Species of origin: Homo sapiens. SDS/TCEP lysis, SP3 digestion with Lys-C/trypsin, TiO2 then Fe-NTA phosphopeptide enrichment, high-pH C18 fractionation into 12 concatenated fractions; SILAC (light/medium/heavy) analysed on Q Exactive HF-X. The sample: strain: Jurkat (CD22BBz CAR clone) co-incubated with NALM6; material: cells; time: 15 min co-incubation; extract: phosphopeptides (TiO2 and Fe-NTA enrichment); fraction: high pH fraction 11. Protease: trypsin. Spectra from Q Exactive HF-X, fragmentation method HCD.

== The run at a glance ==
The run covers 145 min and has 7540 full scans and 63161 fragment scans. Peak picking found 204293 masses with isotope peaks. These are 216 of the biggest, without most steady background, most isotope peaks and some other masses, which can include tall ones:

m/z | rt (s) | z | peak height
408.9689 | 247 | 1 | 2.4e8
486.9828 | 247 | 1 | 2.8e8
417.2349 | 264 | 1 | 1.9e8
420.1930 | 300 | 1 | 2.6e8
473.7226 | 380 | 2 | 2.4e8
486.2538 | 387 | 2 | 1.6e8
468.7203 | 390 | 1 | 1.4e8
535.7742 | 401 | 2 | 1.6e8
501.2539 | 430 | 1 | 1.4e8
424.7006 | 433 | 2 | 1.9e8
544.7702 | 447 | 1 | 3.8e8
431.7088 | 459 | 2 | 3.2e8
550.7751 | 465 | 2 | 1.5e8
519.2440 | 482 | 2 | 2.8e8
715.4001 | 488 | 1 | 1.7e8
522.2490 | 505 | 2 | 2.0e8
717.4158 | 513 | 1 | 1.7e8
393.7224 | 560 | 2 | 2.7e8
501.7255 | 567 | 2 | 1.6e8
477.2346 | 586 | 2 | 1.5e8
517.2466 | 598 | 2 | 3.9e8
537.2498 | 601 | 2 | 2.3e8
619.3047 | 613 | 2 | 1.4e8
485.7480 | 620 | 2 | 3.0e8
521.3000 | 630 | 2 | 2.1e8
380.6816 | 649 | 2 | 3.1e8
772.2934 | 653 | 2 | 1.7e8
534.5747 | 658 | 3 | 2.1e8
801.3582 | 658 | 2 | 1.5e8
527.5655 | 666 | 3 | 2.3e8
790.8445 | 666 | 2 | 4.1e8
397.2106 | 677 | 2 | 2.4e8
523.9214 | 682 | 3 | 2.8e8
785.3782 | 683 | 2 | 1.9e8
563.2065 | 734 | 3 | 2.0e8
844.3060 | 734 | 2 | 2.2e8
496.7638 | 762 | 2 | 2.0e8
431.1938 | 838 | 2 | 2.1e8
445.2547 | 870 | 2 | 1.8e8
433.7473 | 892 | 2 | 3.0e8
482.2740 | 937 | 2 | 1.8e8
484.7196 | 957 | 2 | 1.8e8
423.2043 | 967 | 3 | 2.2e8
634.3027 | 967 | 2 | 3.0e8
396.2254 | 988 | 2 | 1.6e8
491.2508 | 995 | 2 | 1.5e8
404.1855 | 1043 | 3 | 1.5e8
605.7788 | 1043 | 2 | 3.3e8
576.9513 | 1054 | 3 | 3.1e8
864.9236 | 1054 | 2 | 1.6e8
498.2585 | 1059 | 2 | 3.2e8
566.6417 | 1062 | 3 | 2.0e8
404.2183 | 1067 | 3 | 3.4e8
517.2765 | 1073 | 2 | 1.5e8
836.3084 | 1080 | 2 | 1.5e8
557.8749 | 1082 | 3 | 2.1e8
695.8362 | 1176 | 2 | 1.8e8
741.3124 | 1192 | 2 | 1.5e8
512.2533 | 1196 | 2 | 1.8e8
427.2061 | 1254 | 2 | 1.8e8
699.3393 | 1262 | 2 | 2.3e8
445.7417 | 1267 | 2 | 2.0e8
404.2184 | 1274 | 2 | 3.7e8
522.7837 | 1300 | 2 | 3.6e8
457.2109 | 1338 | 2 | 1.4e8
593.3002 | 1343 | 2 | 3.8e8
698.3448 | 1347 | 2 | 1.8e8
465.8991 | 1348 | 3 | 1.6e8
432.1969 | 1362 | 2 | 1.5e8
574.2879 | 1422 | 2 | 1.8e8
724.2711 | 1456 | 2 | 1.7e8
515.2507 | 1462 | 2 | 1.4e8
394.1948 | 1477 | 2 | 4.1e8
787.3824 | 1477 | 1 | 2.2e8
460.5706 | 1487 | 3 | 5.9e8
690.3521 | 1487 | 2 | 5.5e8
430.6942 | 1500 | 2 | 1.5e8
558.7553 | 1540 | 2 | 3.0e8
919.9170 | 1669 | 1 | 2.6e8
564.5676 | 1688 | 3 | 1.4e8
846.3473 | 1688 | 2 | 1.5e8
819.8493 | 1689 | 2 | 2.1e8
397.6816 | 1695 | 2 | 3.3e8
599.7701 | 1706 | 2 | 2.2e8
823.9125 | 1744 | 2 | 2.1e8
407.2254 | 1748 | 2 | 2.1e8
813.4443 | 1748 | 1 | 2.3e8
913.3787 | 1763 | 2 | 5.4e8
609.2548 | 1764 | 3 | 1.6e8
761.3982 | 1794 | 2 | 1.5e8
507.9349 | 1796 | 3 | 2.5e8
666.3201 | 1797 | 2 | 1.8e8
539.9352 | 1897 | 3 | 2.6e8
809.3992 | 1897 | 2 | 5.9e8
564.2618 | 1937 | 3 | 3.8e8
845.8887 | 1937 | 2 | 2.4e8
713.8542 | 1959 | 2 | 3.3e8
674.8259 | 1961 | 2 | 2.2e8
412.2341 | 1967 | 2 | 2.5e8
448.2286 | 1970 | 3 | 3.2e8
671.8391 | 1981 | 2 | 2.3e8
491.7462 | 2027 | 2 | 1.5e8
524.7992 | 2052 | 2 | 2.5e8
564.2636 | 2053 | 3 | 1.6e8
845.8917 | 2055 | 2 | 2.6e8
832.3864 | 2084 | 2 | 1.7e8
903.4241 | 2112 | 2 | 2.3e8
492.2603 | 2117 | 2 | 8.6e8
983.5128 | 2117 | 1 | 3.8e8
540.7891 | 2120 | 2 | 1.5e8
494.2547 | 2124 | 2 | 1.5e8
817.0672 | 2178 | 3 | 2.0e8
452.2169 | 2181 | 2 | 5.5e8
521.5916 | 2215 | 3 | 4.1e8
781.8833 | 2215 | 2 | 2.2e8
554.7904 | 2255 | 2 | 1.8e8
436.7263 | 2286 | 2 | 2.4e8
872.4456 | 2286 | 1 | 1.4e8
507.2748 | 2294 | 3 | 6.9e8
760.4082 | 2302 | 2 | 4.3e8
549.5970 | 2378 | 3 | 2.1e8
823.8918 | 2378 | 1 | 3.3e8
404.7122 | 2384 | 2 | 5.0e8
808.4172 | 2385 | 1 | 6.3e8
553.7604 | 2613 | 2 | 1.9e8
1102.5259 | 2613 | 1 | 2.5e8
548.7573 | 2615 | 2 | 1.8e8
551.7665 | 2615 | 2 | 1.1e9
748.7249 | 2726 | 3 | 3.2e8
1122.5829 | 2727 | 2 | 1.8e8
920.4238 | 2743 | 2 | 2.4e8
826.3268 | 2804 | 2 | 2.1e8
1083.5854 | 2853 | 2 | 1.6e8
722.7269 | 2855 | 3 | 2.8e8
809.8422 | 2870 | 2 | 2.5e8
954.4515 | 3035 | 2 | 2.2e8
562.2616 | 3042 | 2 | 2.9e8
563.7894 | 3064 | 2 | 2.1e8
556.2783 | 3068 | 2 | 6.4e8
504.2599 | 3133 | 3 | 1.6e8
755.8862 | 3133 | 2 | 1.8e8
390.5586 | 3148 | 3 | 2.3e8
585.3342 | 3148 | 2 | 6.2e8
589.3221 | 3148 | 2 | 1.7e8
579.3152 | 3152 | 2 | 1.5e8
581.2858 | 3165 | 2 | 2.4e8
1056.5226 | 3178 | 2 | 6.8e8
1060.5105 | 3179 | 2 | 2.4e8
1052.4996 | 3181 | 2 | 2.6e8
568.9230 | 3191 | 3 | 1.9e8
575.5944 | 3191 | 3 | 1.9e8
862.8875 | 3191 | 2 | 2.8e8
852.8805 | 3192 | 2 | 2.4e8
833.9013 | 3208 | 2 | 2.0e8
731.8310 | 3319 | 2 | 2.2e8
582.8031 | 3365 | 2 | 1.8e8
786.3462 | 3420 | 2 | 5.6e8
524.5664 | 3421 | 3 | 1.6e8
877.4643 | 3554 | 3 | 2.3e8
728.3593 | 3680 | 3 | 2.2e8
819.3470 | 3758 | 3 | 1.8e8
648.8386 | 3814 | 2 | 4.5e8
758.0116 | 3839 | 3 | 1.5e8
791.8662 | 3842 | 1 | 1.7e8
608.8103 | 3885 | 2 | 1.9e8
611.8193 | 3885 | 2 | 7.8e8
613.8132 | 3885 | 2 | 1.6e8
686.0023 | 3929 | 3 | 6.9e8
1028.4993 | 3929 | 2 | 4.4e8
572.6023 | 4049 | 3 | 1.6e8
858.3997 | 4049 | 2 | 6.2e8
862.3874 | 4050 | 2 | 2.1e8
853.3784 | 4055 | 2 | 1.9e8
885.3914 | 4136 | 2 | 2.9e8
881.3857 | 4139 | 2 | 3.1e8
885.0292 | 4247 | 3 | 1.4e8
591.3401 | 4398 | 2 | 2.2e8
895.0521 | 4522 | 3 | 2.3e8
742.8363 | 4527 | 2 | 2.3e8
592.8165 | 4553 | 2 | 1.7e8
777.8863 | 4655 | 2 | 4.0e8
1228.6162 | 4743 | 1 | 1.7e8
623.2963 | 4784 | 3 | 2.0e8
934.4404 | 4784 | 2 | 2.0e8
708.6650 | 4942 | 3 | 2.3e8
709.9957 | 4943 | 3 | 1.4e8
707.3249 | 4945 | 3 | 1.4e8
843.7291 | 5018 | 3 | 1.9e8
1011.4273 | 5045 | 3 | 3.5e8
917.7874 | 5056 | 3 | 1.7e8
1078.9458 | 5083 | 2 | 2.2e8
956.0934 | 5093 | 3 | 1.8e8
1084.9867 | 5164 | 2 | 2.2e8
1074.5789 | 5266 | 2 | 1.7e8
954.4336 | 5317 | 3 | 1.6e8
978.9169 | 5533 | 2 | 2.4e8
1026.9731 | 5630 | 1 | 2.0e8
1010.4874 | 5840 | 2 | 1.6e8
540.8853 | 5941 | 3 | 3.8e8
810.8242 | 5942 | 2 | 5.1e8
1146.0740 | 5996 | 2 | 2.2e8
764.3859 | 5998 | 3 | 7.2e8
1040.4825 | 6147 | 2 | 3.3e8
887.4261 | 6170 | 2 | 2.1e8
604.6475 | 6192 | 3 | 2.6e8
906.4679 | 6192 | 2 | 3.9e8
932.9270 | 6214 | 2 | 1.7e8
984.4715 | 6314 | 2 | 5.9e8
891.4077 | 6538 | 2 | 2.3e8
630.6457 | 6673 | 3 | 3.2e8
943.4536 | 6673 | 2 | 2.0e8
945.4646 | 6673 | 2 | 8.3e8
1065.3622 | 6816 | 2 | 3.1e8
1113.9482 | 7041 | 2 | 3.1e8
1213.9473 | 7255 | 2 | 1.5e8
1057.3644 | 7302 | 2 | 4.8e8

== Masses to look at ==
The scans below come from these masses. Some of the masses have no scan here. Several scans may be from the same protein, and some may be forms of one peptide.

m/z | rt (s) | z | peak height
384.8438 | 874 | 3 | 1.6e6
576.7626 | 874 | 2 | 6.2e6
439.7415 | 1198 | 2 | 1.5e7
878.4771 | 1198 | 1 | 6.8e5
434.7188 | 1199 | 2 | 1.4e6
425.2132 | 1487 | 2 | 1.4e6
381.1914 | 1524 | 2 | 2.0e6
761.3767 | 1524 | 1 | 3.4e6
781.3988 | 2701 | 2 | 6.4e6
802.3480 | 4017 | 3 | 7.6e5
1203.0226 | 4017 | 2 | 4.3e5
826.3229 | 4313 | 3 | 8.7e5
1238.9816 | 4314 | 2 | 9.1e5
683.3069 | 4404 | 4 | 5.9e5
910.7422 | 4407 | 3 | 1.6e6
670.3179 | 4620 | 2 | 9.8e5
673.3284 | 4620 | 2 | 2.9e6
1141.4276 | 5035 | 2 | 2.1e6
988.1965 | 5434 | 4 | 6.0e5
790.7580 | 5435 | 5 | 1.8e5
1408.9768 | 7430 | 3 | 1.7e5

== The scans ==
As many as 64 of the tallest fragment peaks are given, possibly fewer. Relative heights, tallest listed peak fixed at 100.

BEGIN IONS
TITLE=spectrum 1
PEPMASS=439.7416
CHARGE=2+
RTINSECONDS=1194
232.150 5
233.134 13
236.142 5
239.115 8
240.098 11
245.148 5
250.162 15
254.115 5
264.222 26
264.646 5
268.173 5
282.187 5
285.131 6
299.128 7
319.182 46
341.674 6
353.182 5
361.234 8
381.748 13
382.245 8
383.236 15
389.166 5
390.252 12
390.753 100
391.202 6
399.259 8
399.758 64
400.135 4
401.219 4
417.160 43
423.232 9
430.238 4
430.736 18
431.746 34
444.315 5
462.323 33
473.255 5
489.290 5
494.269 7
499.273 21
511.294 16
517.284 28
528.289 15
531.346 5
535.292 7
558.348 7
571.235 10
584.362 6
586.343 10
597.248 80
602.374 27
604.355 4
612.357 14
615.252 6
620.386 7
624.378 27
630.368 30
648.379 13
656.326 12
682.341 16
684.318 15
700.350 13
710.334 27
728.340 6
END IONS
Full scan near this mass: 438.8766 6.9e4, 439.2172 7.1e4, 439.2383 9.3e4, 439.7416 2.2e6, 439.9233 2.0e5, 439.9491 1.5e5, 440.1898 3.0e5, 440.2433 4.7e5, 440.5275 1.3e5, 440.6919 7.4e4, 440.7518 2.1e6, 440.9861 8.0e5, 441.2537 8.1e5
Ions assigned: 264.222 y2 +IK[+4.0251]; 462.323 y4 +PT; 250.162 b2 +SR[+6.0201]; 417.160 b3 +S[+79.9663]; 615.252 b5 +PT; 728.340 b6 +I; 444.315 y4-H2O; 531.346 y5-H3PO4; 232.150 b2-H2O; 233.134 b2-NH3; 319.182 b3-H3PO4; 400.135 b3-NH3; 517.284 b5-H3PO4; 597.248 b5-H2O; 299.128 b5-H2O++; 630.368 b6-H3PO4; 710.334 b6-H2O; 389.166 a3; 700.350 a6; 390.753 precursor-H3PO4++; 430.736 precursor-H2O++
Sequence: SR[+6.0201]S[+79.9663]PTIK[+4.0251]
Match probability: 95%
From: Arginine/serine-rich protein PNISR (PNISR, Q8TF01)

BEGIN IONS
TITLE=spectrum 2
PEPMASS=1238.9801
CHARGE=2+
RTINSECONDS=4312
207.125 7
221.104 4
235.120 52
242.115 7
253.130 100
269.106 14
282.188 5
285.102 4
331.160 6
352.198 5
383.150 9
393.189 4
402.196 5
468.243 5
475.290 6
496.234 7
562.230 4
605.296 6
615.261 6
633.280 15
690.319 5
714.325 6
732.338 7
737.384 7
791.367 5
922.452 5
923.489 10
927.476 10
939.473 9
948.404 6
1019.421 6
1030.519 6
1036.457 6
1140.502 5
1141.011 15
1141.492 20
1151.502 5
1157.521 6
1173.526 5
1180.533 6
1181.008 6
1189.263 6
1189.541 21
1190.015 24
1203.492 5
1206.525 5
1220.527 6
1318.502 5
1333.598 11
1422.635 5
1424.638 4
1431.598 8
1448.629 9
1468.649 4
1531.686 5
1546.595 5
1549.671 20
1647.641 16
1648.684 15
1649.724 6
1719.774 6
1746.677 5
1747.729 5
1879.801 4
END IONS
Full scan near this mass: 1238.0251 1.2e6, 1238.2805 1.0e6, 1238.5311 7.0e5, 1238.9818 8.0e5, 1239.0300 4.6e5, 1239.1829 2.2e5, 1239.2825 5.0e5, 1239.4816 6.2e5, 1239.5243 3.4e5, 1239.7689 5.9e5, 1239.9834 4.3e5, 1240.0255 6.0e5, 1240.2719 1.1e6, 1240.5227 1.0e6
Ions assigned: 475.290 y4; 737.384 y6 +FD; 1019.421 y8 +S[+79.9663]D; 331.160 b4; 402.196 b5 +A; 562.230 b6 +C[+57.0215]; 732.338 b8 +AV; 948.404 b10 +TD; 1036.457 y9-H3PO4; 1151.502 y10-H3PO4; 1318.502 y11-H3PO4; 1546.595 y13-H3PO4; 1647.641 y14-H3PO4; 1746.677 y15-H3PO4; 242.115 b3-H2O; 615.261 b7-H2O; 714.325 b8-H2O
Sequence: TSAAAC[+57.0215]AVTDLS[+79.9663]DDS[+79.9663]DFDEKAK
Match probability: 99%
From: Something about silencing protein 10 (UTP3, Q9NQZ2)

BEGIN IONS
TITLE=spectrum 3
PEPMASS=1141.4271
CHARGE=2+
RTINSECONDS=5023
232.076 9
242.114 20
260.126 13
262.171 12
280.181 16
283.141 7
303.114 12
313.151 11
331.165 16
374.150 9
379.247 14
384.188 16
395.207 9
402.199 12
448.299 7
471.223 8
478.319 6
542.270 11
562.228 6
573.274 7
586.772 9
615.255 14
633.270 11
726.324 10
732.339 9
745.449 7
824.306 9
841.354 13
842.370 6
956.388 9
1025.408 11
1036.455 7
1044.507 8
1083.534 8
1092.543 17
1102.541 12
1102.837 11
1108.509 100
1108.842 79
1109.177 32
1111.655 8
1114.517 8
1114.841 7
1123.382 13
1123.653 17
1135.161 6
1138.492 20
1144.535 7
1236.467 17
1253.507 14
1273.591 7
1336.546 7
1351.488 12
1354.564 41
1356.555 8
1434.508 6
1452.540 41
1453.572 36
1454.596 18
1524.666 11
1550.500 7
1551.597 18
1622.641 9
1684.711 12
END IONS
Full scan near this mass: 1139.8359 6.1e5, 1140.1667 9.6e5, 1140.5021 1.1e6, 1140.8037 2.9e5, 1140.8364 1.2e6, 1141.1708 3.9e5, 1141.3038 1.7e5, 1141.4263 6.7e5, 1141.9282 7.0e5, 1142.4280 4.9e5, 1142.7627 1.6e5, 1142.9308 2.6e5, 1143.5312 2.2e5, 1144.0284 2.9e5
Relative to scan 2, the neutral mass is about 195.11 Da lighter. Recurring here: that scan's b4, b5, b6 and b8. Moved by the same mass: that scan's y4 to 280.181 (y2 here), y6 to 542.270 (y4 here), y8 to 824.306 (y6 here).
Ions assigned: 280.181 y2 +EK[+4.0251]; 395.207 y3 +D; 542.270 y4 +F; 824.306 y6 +S[+79.9663]D; 1550.500 y12; 260.126 b3 +TSA; 331.165 b4 +A; 402.199 b5 +A; 562.228 b6 +C[+57.0215]; 633.270 b7 +A; 732.339 b8 +V; 262.171 y2-H2O; 726.324 y6-H3PO4; 841.354 y7-H3PO4; 956.388 y8-H3PO4; 1123.382 y9-H3PO4; 1236.467 y10-H3PO4; 1351.488 y11-H3PO4; 1452.540 y12-H3PO4; 1551.597 y13-H3PO4; 1622.641 y14-H3PO4; 242.114 b3-H2O; 313.151 b4-H2O; 384.188 b5-H2O; 615.255 b7-H2O; 303.114 internal-AAC[+57.0215]; 374.150 internal-AAAC[+57.0215]
Sequence: TSAAAC[+57.0215]AVTDLS[+79.9663]DDS[+79.9663]DFDEK[+4.0251]
Match probability: 99%
From: Something about silencing protein 10 (UTP3, Q9NQZ2)

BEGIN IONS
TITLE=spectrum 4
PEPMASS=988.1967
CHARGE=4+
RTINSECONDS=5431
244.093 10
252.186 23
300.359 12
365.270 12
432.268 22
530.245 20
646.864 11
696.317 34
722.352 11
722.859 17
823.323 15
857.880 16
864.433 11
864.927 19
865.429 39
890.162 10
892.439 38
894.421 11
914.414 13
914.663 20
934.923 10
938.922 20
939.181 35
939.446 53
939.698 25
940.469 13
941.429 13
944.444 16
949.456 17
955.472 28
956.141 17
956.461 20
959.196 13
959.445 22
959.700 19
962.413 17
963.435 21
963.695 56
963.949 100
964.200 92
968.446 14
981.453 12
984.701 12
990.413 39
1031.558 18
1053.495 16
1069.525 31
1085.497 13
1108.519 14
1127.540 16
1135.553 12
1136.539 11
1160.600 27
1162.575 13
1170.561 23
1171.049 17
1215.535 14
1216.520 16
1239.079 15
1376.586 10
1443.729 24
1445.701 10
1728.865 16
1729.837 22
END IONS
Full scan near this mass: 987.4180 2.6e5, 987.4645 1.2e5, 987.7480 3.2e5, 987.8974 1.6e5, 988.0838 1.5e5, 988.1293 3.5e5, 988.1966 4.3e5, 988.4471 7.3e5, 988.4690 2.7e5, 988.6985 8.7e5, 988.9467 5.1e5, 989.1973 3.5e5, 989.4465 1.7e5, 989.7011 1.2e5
Ions assigned: 252.186 y2 +TK[+4.0251]; 365.270 y3 +L; 1031.558 y8; 1160.600 y9 +E; 646.864 y10++ +K[+4.0251]; 956.461 y15++; 1069.525 y17++ +PE; 1170.561 y19++ +SD; 1239.079 y20++ +H; 530.245 b4; 990.413 b8; 1215.535 b10 +PQ; 432.268 b4-H3PO4; 696.317 b6-H3PO4; 892.439 b8-H3PO4; 857.880 b15-H3PO4++; 963.695 precursor-H3PO4++++; 963.949 precursor-H3PO4++++ 13C; 964.200 precursor-H3PO4++++ 13C2
Sequence: VTR[+6.0201]S[+79.9663]PS[+79.9663]PVPQEEHSDPEMTEEEK[+4.0251]EYQMMLLTK[+4.0251]
Match probability: 80%
Alternative assignments: VT[+79.9663]R[+6.0201]SPS[+79.9663]PVPQEEHSDPEMTEEEK[+4.0251]EYQMMLLTK[+4.0251] (10%)
From: Arginine/serine-rich protein PNISR (PNISR, Q8TF01)

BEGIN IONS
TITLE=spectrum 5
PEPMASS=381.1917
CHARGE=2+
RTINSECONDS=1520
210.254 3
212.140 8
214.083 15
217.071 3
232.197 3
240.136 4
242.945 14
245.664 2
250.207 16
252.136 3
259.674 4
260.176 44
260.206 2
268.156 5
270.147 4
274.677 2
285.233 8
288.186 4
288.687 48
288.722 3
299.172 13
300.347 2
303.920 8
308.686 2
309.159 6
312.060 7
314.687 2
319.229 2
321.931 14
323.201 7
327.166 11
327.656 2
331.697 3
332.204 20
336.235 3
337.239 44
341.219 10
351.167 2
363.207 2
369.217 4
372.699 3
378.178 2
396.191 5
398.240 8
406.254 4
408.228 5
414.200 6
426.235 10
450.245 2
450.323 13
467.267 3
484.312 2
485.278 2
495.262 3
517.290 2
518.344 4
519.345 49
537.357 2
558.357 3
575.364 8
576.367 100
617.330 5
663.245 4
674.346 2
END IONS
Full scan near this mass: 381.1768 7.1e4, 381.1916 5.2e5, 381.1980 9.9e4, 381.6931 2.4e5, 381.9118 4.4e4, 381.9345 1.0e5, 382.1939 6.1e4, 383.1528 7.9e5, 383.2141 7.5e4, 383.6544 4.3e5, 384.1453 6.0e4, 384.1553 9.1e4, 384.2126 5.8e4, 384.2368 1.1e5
Ions assigned: 250.207 y2 +VK[+4.0251]; 337.239 y3 +S; 450.323 y4 +I; 617.330 y5 +S[+79.9663]; 674.346 y6 +G; 312.060 b3 +SGS[+79.9663]; 232.197 y2-H2O; 319.229 y3-H2O; 519.345 y5-H3PO4; 260.176 y5-H3PO4++; 576.367 y6-H3PO4; 288.687 y6-H3PO4++; 214.083 b3-H3PO4; 327.166 b4-H3PO4; 414.200 b5-H3PO4; 332.204 precursor-H3PO4++
Sequence: SGS[+79.9663]ISVK[+4.0251]
Match probability: 99%
From: Arginine/serine-rich protein PNISR (PNISR, Q8TF01)

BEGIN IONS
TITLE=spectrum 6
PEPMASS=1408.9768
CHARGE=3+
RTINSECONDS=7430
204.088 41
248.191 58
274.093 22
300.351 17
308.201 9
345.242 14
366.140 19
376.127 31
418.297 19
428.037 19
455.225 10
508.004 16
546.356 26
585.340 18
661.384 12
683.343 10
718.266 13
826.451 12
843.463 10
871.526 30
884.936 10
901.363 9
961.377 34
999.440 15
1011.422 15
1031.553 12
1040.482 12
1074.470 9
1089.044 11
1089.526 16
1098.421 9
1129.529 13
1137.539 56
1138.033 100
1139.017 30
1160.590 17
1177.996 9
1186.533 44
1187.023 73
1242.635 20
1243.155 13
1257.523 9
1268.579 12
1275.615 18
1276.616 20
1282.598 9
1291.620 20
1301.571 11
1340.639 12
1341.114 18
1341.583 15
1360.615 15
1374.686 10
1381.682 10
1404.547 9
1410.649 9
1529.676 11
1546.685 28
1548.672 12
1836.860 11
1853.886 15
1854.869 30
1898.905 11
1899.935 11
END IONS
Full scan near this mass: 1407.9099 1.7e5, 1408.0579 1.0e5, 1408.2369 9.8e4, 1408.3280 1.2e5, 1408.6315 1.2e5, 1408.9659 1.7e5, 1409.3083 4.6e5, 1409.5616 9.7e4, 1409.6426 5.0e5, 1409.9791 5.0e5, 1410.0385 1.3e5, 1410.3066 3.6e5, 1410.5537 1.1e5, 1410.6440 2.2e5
Ions assigned: 248.191 y2 +PK[+4.0251]; 418.297 y4 +GL; 546.356 y5 +Q; 661.384 y6 +D; 871.526 y8 +PL; 1031.553 y9 +C[+57.0215]; 1160.590 y10 +E; 1275.615 y11 +D; 1374.686 y12 +V; 1186.533 y20++; 843.463 b9; 1546.685 b15; 1853.886 b18 +PPL; 1898.905 y17-H3PO4; 1040.482 y18-H3PO4++; 1137.539 y20-H3PO4++; 1177.996 y20-NH3++; 1282.598 y22-H2O++; 455.225 b5-H2O; 1529.676 b15-NH3; 1836.860 b18-NH3; 376.127 internal-PPT[+79.9663]; 718.266 internal-PPT[+79.9663]PMN; 1138.033 y20-H3PO4++ 13C; 1276.616 y11 13C
Sequence: ASNSLISGLSQDEEDPPLPPT[+79.9663]PMNS[+79.9663]LVDEC[+57.0215]PLDQGLPK[+4.0251]
Match probability: 90%
From: Exopolyphosphatase PRUNE1 (PRUNE1, Q86TP1)

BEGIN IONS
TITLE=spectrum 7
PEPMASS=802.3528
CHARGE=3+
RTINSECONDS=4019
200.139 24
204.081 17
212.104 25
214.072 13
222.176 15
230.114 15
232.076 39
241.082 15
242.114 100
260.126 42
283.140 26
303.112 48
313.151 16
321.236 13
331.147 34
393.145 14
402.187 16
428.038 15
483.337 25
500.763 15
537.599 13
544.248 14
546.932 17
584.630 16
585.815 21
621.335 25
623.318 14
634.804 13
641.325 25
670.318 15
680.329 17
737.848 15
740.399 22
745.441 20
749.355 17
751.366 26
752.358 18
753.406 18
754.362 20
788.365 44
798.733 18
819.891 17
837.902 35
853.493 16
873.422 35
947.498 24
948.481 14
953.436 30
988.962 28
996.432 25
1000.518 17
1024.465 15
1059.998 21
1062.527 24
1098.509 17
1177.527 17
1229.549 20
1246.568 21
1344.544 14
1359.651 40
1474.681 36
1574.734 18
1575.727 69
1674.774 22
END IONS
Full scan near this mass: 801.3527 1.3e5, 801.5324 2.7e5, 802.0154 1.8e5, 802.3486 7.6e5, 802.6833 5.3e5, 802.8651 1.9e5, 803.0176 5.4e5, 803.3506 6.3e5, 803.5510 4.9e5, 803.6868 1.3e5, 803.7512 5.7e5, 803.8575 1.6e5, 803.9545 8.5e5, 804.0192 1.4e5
Ions assigned: 222.176 y2 +AK[+4.0251]; 483.337 y4 +EK[+4.0251]; 745.441 y6 +FD; 947.498 y8 +SD; 1062.527 y9 +D; 1177.527 y10 +D; 1344.544 y11 +S[+79.9663]; 260.126 b3 +TSA; 1246.568 y11-H3PO4; 1359.651 y12-H3PO4; 680.329 y12-H3PO4++; 1474.681 y13-H3PO4; 737.848 y13-H3PO4++; 1575.727 y14-H3PO4; 788.365 y14-H3PO4++; 1674.774 y15-H3PO4; 837.902 y15-H3PO4++; 873.422 y16-H3PO4++; 953.436 y17-H3PO4++; 988.962 y18-H3PO4++; 1024.465 y19-H3PO4++; 1059.998 y20-H3PO4++; 242.114 b3-H2O; 313.151 b4-H2O; 204.081 internal-AC[+57.0215]-CO; 212.104 internal-SAA-H2O; 230.114 internal-SAA; 232.076 internal-AC[+57.0215]; 303.112 internal-AAC[+57.0215]; 331.147 internal-C[+57.0215]AV
Sequence: TSAAAC[+57.0215]AVTDLS[+79.9663]DDSDFDEK[+4.0251]AK[+4.0251]
Match probability: 99%
From: Something about silencing protein 10 (UTP3, Q9NQZ2)

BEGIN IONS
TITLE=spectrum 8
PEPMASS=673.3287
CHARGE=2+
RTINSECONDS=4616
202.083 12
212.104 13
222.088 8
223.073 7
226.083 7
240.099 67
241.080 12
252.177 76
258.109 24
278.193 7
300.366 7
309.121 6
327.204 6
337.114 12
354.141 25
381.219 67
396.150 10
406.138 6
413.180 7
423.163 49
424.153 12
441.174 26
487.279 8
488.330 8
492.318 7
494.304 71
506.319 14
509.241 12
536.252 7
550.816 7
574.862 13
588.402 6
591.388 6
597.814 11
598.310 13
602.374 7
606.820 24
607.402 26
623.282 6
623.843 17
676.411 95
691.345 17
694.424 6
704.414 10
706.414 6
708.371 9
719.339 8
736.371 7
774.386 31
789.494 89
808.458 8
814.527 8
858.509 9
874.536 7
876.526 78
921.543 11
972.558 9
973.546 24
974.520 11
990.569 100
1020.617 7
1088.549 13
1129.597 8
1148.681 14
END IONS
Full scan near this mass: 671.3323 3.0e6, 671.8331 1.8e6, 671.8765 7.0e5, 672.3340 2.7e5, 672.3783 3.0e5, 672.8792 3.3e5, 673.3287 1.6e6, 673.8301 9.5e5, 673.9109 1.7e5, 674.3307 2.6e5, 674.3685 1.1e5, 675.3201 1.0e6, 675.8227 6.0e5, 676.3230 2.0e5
Ions assigned: 252.177 y2 +AR[+6.0201]; 381.219 y3 +E; 494.304 y4 +L; 774.386 y6 +S[+79.9663]L; 1088.549 y9 +NSL; 258.109 b2 +EQ; 676.411 y6-H3PO4; 789.494 y7-H3PO4; 876.526 y8-H3PO4; 990.569 y9-H3PO4; 240.099 b2-H2O; 241.080 b2-NH3; 354.141 b3-H2O; 441.174 b4-H2O; 202.083 internal-NS
Sequence: EQNSLS[+79.9663]LLEAR[+6.0201]
Match probability: 99%
From: Arginine/serine-rich protein PNISR (PNISR, Q8TF01)

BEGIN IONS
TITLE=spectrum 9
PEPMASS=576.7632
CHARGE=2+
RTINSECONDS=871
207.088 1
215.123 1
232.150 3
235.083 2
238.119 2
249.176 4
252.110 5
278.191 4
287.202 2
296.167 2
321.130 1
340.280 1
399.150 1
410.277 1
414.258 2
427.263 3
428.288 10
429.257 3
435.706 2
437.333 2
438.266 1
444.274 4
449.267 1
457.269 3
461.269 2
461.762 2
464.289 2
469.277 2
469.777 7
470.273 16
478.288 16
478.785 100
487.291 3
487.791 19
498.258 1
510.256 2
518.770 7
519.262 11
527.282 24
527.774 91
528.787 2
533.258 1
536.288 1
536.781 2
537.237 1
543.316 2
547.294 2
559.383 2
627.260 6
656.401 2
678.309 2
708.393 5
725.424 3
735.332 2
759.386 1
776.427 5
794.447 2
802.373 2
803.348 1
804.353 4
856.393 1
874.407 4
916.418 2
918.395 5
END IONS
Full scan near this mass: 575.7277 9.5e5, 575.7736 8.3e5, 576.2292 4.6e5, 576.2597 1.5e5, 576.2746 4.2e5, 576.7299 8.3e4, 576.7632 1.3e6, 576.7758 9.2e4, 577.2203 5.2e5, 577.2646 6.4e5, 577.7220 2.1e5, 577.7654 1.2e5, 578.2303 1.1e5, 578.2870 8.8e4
Ions assigned: 296.167 y2 +DR[+6.0201]; 428.288 y3 +K[+4.0251]; 543.316 y4 +D; 656.401 y5 +I; 410.277 y3-H2O; 725.424 y6-H3PO4; 444.274 y7-H3PO4++; 232.150 b2-H3PO4; 399.150 b3-H3PO4; 627.260 b5-H3PO4; 759.386 b6-H3PO4; 874.407 b7-H3PO4; 527.774 precursor-H3PO4++
Sequence: S[+79.9663]R[+6.0201]S[+79.9663]IDK[+4.0251]DR[+6.0201]
Match probability: 99%
From: Arginine/serine-rich protein PNISR (PNISR, Q8TF01)

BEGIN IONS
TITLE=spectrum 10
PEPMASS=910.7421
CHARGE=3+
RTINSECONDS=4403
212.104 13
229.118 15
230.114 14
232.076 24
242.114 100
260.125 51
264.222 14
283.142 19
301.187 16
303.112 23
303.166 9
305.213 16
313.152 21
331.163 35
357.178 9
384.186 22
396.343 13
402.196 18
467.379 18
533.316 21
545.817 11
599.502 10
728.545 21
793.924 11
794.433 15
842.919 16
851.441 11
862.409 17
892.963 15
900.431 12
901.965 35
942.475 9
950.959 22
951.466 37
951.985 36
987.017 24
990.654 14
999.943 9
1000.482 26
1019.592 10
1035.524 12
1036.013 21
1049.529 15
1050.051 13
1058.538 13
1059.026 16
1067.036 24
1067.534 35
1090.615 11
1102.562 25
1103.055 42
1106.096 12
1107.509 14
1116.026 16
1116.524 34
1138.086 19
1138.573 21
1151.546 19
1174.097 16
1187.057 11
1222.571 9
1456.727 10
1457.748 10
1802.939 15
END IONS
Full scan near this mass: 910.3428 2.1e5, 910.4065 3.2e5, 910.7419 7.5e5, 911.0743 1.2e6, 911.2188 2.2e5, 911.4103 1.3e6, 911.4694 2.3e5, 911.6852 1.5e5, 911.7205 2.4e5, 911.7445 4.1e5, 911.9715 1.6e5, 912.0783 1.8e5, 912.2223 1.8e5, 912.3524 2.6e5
Relative to scan 3, this peptide measures about 448.36 Da heavier. Shared peaks include that scan's b3, b4 and b5. Moved by the same mass: scan 3's y2 to 728.545 (y6 here).
Ions assigned: 264.222 y2 +LK[+4.0251]; 396.343 y3 +K[+4.0251]; 467.379 y4 +A; 599.502 y5 +K[+4.0251]; 728.545 y6 +E; 999.943 y16++; 260.125 b3 +TSA; 331.163 b4 +A; 402.196 b5 +A; 842.919 y14-H3PO4++; 900.431 y15-H3PO4++; 950.959 y16-H3PO4++; 1000.482 y17-H3PO4++; 1036.013 y18-H3PO4++; 1116.026 y19-H3PO4++; 1151.546 y20-H3PO4++; 1187.057 y21-H3PO4++; 1222.571 y22-H3PO4++; 242.114 b3-H2O; 313.152 b4-H2O; 384.186 b5-H2O; 303.166 a4; 212.104 internal-SAA-H2O; 230.114 internal-SAA; 303.112 internal-AAC[+57.0215]; 951.466 y16-H3PO4++ 13C; 1116.524 y19-H3PO4++ 13C
Sequence: TSAAAC[+57.0215]AVTDLS[+79.9663]DDS[+79.9663]DFDEK[+4.0251]AK[+4.0251]LK[+4.0251]
Match probability: 98%
From: Something about silencing protein 10 (UTP3, Q9NQZ2)

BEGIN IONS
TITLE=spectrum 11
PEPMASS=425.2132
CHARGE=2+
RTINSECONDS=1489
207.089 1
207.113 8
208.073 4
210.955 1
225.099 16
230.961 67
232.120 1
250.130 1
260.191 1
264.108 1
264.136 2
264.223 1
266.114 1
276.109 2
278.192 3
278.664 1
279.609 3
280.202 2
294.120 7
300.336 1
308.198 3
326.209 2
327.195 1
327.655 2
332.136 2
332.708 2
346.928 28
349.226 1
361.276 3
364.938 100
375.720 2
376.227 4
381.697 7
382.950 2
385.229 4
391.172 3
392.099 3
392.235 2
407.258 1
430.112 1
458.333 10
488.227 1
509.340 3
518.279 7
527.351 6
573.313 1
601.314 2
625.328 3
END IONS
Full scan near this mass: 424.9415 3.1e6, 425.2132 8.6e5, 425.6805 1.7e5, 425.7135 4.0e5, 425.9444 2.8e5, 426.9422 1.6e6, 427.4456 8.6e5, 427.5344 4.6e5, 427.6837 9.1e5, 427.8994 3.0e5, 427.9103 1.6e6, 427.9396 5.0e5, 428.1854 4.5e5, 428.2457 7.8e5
Ions assigned: 264.223 y2 +LK[+4.0251]; 361.276 y3 +P; 458.333 y4 +P; 625.328 y5 +S[+79.9663]; 381.697 y6++ +H; 225.099 b2 +SH; 392.099 b3 +S[+79.9663]; 527.351 y5-H3PO4; 332.708 y6-H3PO4++; 207.089 b2-H2O; 294.120 b3-H3PO4; 391.172 b4-H3PO4; 488.227 b5-H3PO4; 601.314 b6-H3PO4; 376.227 precursor-H3PO4++; 308.198 internal-PPL
Sequence: SHS[+79.9663]PPLK[+4.0251]
Match probability: 99%
From: Exopolyphosphatase PRUNE1 (PRUNE1, Q86TP1)

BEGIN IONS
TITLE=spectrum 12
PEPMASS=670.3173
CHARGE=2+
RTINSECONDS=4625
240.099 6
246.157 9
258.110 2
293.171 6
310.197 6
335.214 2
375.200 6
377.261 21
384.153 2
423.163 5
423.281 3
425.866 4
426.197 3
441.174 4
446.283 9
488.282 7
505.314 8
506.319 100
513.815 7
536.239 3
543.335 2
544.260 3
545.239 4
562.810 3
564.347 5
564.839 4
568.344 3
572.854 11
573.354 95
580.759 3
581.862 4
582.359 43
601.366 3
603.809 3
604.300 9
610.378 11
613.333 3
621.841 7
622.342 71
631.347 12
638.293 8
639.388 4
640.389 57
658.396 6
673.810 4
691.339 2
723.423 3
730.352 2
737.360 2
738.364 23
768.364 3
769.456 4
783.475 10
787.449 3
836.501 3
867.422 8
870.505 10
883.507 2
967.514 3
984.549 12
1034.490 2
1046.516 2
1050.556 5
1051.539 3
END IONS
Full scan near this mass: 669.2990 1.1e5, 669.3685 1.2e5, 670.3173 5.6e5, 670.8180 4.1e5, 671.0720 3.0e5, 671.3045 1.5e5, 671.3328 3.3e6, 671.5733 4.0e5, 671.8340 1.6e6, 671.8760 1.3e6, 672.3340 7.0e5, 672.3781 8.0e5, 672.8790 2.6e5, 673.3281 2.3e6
Compared with scan 8, this peptide measures about 6.02 Da lighter. Recurring here: scan 8's b2. Shifted by that mass: that scan's y2 to 246.157, y3 to 375.200, y4 to 488.282, y6 to 768.364.
Ions assigned: 246.157 y2 +AR; 375.200 y3 +E; 488.282 y4 +L; 601.366 y5 +L; 768.364 y6 +S[+79.9663]; 258.110 b2 +EQ; 783.475 y7-H3PO4; 870.505 y8-H3PO4; 984.549 y9-H3PO4; 240.099 b2-H2O; 441.174 b4-H2O
Sequence: EQNSLS[+79.9663]LLEAR
Match probability: 85%
From: Arginine/serine-rich protein PNISR (PNISR, Q8TF01)

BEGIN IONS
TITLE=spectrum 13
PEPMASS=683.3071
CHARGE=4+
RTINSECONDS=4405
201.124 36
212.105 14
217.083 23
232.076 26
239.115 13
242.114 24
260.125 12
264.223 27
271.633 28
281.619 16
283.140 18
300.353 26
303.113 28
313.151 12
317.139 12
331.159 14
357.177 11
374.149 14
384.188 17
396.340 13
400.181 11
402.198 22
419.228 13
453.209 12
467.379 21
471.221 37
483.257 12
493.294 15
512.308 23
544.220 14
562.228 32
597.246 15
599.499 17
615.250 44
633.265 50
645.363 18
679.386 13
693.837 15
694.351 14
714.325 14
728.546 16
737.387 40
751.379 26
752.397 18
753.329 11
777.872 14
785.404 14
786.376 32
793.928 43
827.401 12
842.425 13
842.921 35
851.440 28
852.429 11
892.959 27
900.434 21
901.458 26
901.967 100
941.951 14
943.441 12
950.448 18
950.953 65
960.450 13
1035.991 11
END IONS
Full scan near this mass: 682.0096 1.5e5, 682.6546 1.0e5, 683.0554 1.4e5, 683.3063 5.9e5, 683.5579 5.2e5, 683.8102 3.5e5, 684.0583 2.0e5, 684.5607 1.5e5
Same neutral mass as scan 10, in a different charge state and at about the same time. Recurring here: that scan's b3, b4, b5, y2, y3, y4, y5 and y6.
Ions assigned: 264.223 y2 +LK[+4.0251]; 396.340 y3 +K[+4.0251]; 467.379 y4 +A; 599.499 y5 +K[+4.0251]; 728.546 y6 +E; 694.351 y11++; 260.125 b3 +TSA; 331.159 b4 +A; 402.198 b5 +A; 562.228 b6 +C[+57.0215]; 633.265 b7 +A; 645.363 y11-H3PO4++; 786.376 y13-H3PO4++; 842.921 y14-H3PO4++; 900.434 y15-H3PO4++; 950.953 y16-H3PO4++; 1035.991 y18-H3PO4++; 242.114 b3-H2O; 313.151 b4-H2O; 384.188 b5-H2O; 544.220 b6-H2O; 615.250 b7-H2O; 714.325 b8-H2O; 303.113 internal-AAC[+57.0215]; 374.149 internal-AAAC[+57.0215]
Sequence: TSAAAC[+57.0215]AVTDLS[+79.9663]DDS[+79.9663]DFDEK[+4.0251]AK[+4.0251]LK[+4.0251]
Match probability: 98%
From: Something about silencing protein 10 (UTP3, Q9NQZ2)

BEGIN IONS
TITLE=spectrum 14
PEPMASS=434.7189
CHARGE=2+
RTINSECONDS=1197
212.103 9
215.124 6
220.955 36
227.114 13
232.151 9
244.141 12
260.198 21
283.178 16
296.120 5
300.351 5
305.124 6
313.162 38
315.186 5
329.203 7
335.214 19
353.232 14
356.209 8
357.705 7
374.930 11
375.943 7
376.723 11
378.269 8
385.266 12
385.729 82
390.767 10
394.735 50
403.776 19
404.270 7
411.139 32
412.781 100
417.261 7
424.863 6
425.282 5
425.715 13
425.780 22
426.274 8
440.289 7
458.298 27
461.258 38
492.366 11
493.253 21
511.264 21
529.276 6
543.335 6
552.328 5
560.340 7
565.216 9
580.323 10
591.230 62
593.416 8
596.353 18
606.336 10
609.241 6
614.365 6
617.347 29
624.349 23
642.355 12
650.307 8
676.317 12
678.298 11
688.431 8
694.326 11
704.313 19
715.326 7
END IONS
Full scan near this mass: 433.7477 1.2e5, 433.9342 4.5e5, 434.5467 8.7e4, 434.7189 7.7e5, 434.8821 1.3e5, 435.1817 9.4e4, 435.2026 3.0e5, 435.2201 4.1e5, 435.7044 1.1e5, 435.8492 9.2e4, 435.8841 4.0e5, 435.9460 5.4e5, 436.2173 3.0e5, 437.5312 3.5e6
Ions assigned: 260.198 y2 +IK; 458.298 y4 +PT; 244.141 b2 +SR; 411.139 b3 +S[+79.9663]; 609.241 b5 +PT; 305.124 b5++; 440.289 y4-H2O; 227.114 b2-NH3; 313.162 b3-H3PO4; 511.264 b5-H3PO4; 591.230 b5-H2O; 296.120 b5-H2O++; 624.349 b6-H3PO4; 704.313 b6-H2O; 385.729 precursor-H3PO4++; 425.715 precursor-H2O++
Sequence: SRS[+79.9663]PTIK
Match probability: 95%
From: Arginine/serine-rich protein PNISR (PNISR, Q8TF01)

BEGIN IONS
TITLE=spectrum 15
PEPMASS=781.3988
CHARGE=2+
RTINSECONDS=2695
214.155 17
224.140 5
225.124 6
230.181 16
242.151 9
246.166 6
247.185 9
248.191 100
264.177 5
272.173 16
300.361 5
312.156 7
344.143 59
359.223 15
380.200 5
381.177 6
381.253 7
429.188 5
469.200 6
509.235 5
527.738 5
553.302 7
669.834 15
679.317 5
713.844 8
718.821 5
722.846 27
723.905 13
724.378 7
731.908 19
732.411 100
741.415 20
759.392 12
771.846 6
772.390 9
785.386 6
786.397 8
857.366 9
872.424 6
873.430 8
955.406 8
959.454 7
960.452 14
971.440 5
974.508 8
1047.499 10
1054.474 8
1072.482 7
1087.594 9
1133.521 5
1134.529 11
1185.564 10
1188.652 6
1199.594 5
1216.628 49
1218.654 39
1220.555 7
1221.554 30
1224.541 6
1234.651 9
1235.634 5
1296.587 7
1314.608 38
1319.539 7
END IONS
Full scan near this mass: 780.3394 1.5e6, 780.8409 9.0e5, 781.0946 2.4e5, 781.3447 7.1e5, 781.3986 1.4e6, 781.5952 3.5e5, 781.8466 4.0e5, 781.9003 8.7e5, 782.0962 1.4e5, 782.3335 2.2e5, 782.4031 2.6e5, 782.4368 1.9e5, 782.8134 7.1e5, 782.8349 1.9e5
Ions assigned: 248.191 y2 +PK[+4.0251]; 1218.654 y11; 344.143 b2 +R[+6.0201]T[+79.9663]; 1072.482 b9; 1185.564 b10 +L; 1314.608 b11 +E; 230.181 y2-H2O; 359.223 y3-H2O; 246.166 b2-H3PO4; 955.406 b8-H2O; 974.508 b9-H3PO4; 1054.474 b9-H2O; 527.738 b9-H2O++; 1087.594 b10-H3PO4; 1216.628 b11-H3PO4; 1296.587 b11-H2O; 732.411 precursor-H3PO4++; 772.390 precursor-H2O++
Sequence: R[+6.0201]T[+79.9663]PNETTSVLEPK[+4.0251]
Match probability: 60%
From: Arginine/serine-rich protein PNISR (PNISR, Q8TF01), if the peptide is right

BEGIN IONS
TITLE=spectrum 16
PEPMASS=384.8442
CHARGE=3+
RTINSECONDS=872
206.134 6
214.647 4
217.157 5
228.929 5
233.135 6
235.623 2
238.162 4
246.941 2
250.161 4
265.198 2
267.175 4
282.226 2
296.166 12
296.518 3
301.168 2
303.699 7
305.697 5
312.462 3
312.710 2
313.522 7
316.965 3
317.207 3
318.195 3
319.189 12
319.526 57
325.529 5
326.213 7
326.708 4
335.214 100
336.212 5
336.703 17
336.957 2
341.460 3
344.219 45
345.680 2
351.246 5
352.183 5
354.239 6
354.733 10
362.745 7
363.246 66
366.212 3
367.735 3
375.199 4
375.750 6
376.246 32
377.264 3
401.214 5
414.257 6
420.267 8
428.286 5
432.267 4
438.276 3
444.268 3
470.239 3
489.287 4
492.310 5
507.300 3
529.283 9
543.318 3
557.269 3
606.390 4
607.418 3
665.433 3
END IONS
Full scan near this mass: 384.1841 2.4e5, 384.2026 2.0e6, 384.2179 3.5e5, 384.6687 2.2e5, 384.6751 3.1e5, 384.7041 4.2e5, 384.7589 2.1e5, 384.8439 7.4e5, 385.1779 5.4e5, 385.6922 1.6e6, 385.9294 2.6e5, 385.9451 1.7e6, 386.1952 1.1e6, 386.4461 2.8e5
Ions assigned: 296.166 y2 +DR[+6.0201]; 428.286 y3 +K[+4.0251]; 214.647 y3++; 543.318 y4 +D; 206.134 y3-NH3++; 444.268 y7-H3PO4++; 352.183 precursor-H3PO4+++
Sequence: S[+79.9663]R[+6.0201]S[+79.9663]IDK[+4.0251]DR[+6.0201]
Match probability: 30%
From: Arginine/serine-rich protein PNISR (PNISR, Q8TF01), if the peptide is right

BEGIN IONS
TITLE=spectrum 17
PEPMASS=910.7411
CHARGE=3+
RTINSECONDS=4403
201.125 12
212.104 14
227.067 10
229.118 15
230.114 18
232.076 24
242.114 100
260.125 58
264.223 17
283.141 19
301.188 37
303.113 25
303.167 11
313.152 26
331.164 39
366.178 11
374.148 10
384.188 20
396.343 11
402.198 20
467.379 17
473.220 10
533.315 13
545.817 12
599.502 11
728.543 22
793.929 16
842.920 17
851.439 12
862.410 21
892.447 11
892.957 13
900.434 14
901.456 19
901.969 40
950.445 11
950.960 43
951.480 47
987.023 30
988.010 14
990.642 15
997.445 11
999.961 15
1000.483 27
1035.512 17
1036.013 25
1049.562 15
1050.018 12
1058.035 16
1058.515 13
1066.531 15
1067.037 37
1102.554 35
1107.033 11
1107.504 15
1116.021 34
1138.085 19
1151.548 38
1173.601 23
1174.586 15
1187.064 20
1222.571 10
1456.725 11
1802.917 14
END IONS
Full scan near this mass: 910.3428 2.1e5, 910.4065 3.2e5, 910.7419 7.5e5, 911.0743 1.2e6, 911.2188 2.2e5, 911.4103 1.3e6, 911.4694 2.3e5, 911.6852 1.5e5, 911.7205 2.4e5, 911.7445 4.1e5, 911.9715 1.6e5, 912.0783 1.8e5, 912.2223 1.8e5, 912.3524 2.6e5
Same neutral mass as scan 13, at another charge and at about the same time. Recurring here: that scan's b3, b4, b5, y2, y3, y4, y5 and y6.
Ions assigned: 264.223 y2 +LK[+4.0251]; 396.343 y3 +K[+4.0251]; 467.379 y4 +A; 599.502 y5 +K[+4.0251]; 728.543 y6 +E; 990.642 y8 +FD; 260.125 b3 +TSA; 331.164 b4 +A; 402.198 b5 +A; 842.920 y14-H3PO4++; 900.434 y15-H3PO4++; 950.960 y16-H3PO4++; 1000.483 y17-H3PO4++; 1036.013 y18-H3PO4++; 1116.021 y19-H3PO4++; 1151.548 y20-H3PO4++; 1187.064 y21-H3PO4++; 1222.571 y22-H3PO4++; 242.114 b3-H2O; 313.152 b4-H2O; 384.188 b5-H2O; 303.167 a4; 201.125 internal-VT; 212.104 internal-SAA-H2O; 229.118 internal-DL; 230.114 internal-SAA; 232.076 internal-AC[+57.0215]; 303.113 internal-AAC[+57.0215]; 374.148 internal-AAAC[+57.0215]
Sequence: TSAAAC[+57.0215]AVTDLS[+79.9663]DDS[+79.9663]DFDEK[+4.0251]AK[+4.0251]LK[+4.0251]
Match probability: 98%
From: Something about silencing protein 10 (UTP3, Q9NQZ2)

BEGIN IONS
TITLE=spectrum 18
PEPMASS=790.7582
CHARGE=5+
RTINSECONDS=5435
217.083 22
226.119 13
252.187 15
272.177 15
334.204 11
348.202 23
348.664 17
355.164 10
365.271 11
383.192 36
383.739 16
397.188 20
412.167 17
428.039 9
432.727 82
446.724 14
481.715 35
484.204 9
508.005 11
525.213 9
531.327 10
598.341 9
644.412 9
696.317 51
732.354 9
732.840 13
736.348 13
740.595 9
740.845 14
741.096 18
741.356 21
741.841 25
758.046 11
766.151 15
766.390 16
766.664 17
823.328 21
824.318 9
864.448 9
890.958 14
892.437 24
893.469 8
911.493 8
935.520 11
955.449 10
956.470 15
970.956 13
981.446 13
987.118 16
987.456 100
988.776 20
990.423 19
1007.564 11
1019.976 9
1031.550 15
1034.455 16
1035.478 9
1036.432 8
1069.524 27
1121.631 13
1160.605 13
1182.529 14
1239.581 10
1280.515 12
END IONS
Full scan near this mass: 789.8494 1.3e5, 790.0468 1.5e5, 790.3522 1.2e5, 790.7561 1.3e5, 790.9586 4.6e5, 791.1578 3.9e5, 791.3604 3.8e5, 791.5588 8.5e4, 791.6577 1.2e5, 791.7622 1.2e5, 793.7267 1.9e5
Ions assigned: 252.187 y2 +TK[+4.0251]; 365.271 y3 +L; 1031.550 y8; 1160.605 y9 +E; 890.958 y14++; 956.470 y15++ +M; 1069.524 y17++ +PE; 987.456 y24+++; 990.423 b8; 696.317 b6-H3PO4; 348.664 b6-H3PO4++; 397.188 b7-H3PO4++; 892.437 b8-H3PO4; 446.724 b8-H3PO4++; 355.164 internal-PQE; 484.204 internal-PQEE
Sequence: VTR[+6.0201]S[+79.9663]PS[+79.9663]PVPQEEHSDPEMTEEEK[+4.0251]EYQMMLLTK[+4.0251]
Match probability: 70%
Alternative assignments: VT[+79.9663]R[+6.0201]S[+79.9663]PSPVPQEEHSDPEMTEEEK[+4.0251]EYQMMLLTK[+4.0251] (10%); VT[+79.9663]R[+6.0201]SPS[+79.9663]PVPQEEHSDPEMTEEEK[+4.0251]EYQMMLLTK[+4.0251] (10%)
From: Arginine/serine-rich protein PNISR (PNISR, Q8TF01)

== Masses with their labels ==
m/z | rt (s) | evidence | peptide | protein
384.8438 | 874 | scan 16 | S[+79.9663]R[+6.0201]S[+79.9663]IDK[+4.0251]DR[+6.0201] (only a guess) | PNISR, if the peptide is right
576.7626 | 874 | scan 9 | S[+79.9663]R[+6.0201]S[+79.9663]IDK[+4.0251]DR[+6.0201] | PNISR
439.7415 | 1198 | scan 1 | SR[+6.0201]S[+79.9663]PTIK[+4.0251] | PNISR
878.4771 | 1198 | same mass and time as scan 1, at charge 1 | SR[+6.0201]S[+79.9663]PTIK[+4.0251] | PNISR
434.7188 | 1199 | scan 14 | SRS[+79.9663]PTIK | PNISR
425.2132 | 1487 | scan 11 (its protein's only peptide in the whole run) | SHS[+79.9663]PPLK[+4.0251] | PRUNE1 (rests on one peptide)
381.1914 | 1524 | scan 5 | SGS[+79.9663]ISVK[+4.0251] | PNISR
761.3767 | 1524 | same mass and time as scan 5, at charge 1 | SGS[+79.9663]ISVK[+4.0251] | PNISR
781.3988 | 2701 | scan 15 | R[+6.0201]T[+79.9663]PNETTSVLEPK[+4.0251] (uncertain) | PNISR, if the peptide is right
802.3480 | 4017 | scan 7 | TSAAAC[+57.0215]AVTDLS[+79.9663]DDSDFDEK[+4.0251]AK[+4.0251] | UTP3
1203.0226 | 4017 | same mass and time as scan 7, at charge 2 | TSAAAC[+57.0215]AVTDLS[+79.9663]DDSDFDEK[+4.0251]AK[+4.0251] | UTP3
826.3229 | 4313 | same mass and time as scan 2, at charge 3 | TSAAAC[+57.0215]AVTDLS[+79.9663]DDS[+79.9663]DFDEKAK | UTP3
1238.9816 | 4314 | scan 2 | TSAAAC[+57.0215]AVTDLS[+79.9663]DDS[+79.9663]DFDEKAK | UTP3
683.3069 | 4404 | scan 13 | TSAAAC[+57.0215]AVTDLS[+79.9663]DDS[+79.9663]DFDEK[+4.0251]AK[+4.0251]LK[+4.0251] | UTP3
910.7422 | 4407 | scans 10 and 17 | TSAAAC[+57.0215]AVTDLS[+79.9663]DDS[+79.9663]DFDEK[+4.0251]AK[+4.0251]LK[+4.0251] | UTP3
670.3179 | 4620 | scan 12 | EQNSLS[+79.9663]LLEAR | PNISR
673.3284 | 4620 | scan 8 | EQNSLS[+79.9663]LLEAR[+6.0201] | PNISR
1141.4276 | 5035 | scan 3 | TSAAAC[+57.0215]AVTDLS[+79.9663]DDS[+79.9663]DFDEK[+4.0251] | UTP3
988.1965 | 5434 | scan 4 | VTR[+6.0201]S[+79.9663]PS[+79.9663]PVPQEEHSDPEMTEEEK[+4.0251]EYQMMLLTK[+4.0251] (site uncertain) | PNISR
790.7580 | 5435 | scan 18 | VTR[+6.0201]S[+79.9663]PS[+79.9663]PVPQEEHSDPEMTEEEK[+4.0251]EYQMMLLTK[+4.0251] (site uncertain) | PNISR
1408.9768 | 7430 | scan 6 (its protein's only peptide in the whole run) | ASNSLISGLSQDEEDPPLPPT[+79.9663]PMNS[+79.9663]LVDEC[+57.0215]PLDQGLPK[+4.0251] | PRUNE1 (rests on one peptide)

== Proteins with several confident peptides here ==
- Scans 1, 4, 5, 8, 9, 12, 14 and 18: 5 peptides of Arginine/serine-rich protein PNISR (PNISR, Q8TF01). These scans cover residues 308-339, 462-472, 561-567, 670-677 and 724-730 of its 805 residues. Scans 15 and 16 may belong here too.
- Scans 2, 3, 7, 10, 13 and 17: 3 peptides of Something about silencing protein 10 (UTP3, Q9NQZ2). These scans cover residues 354-377 of its 479 residues.
- Scans 6 and 11: 2 peptides of Exopolyphosphatase PRUNE1 (PRUNE1, Q86TP1). These scans cover residues 319-325 and 390-427 of its 453 residues.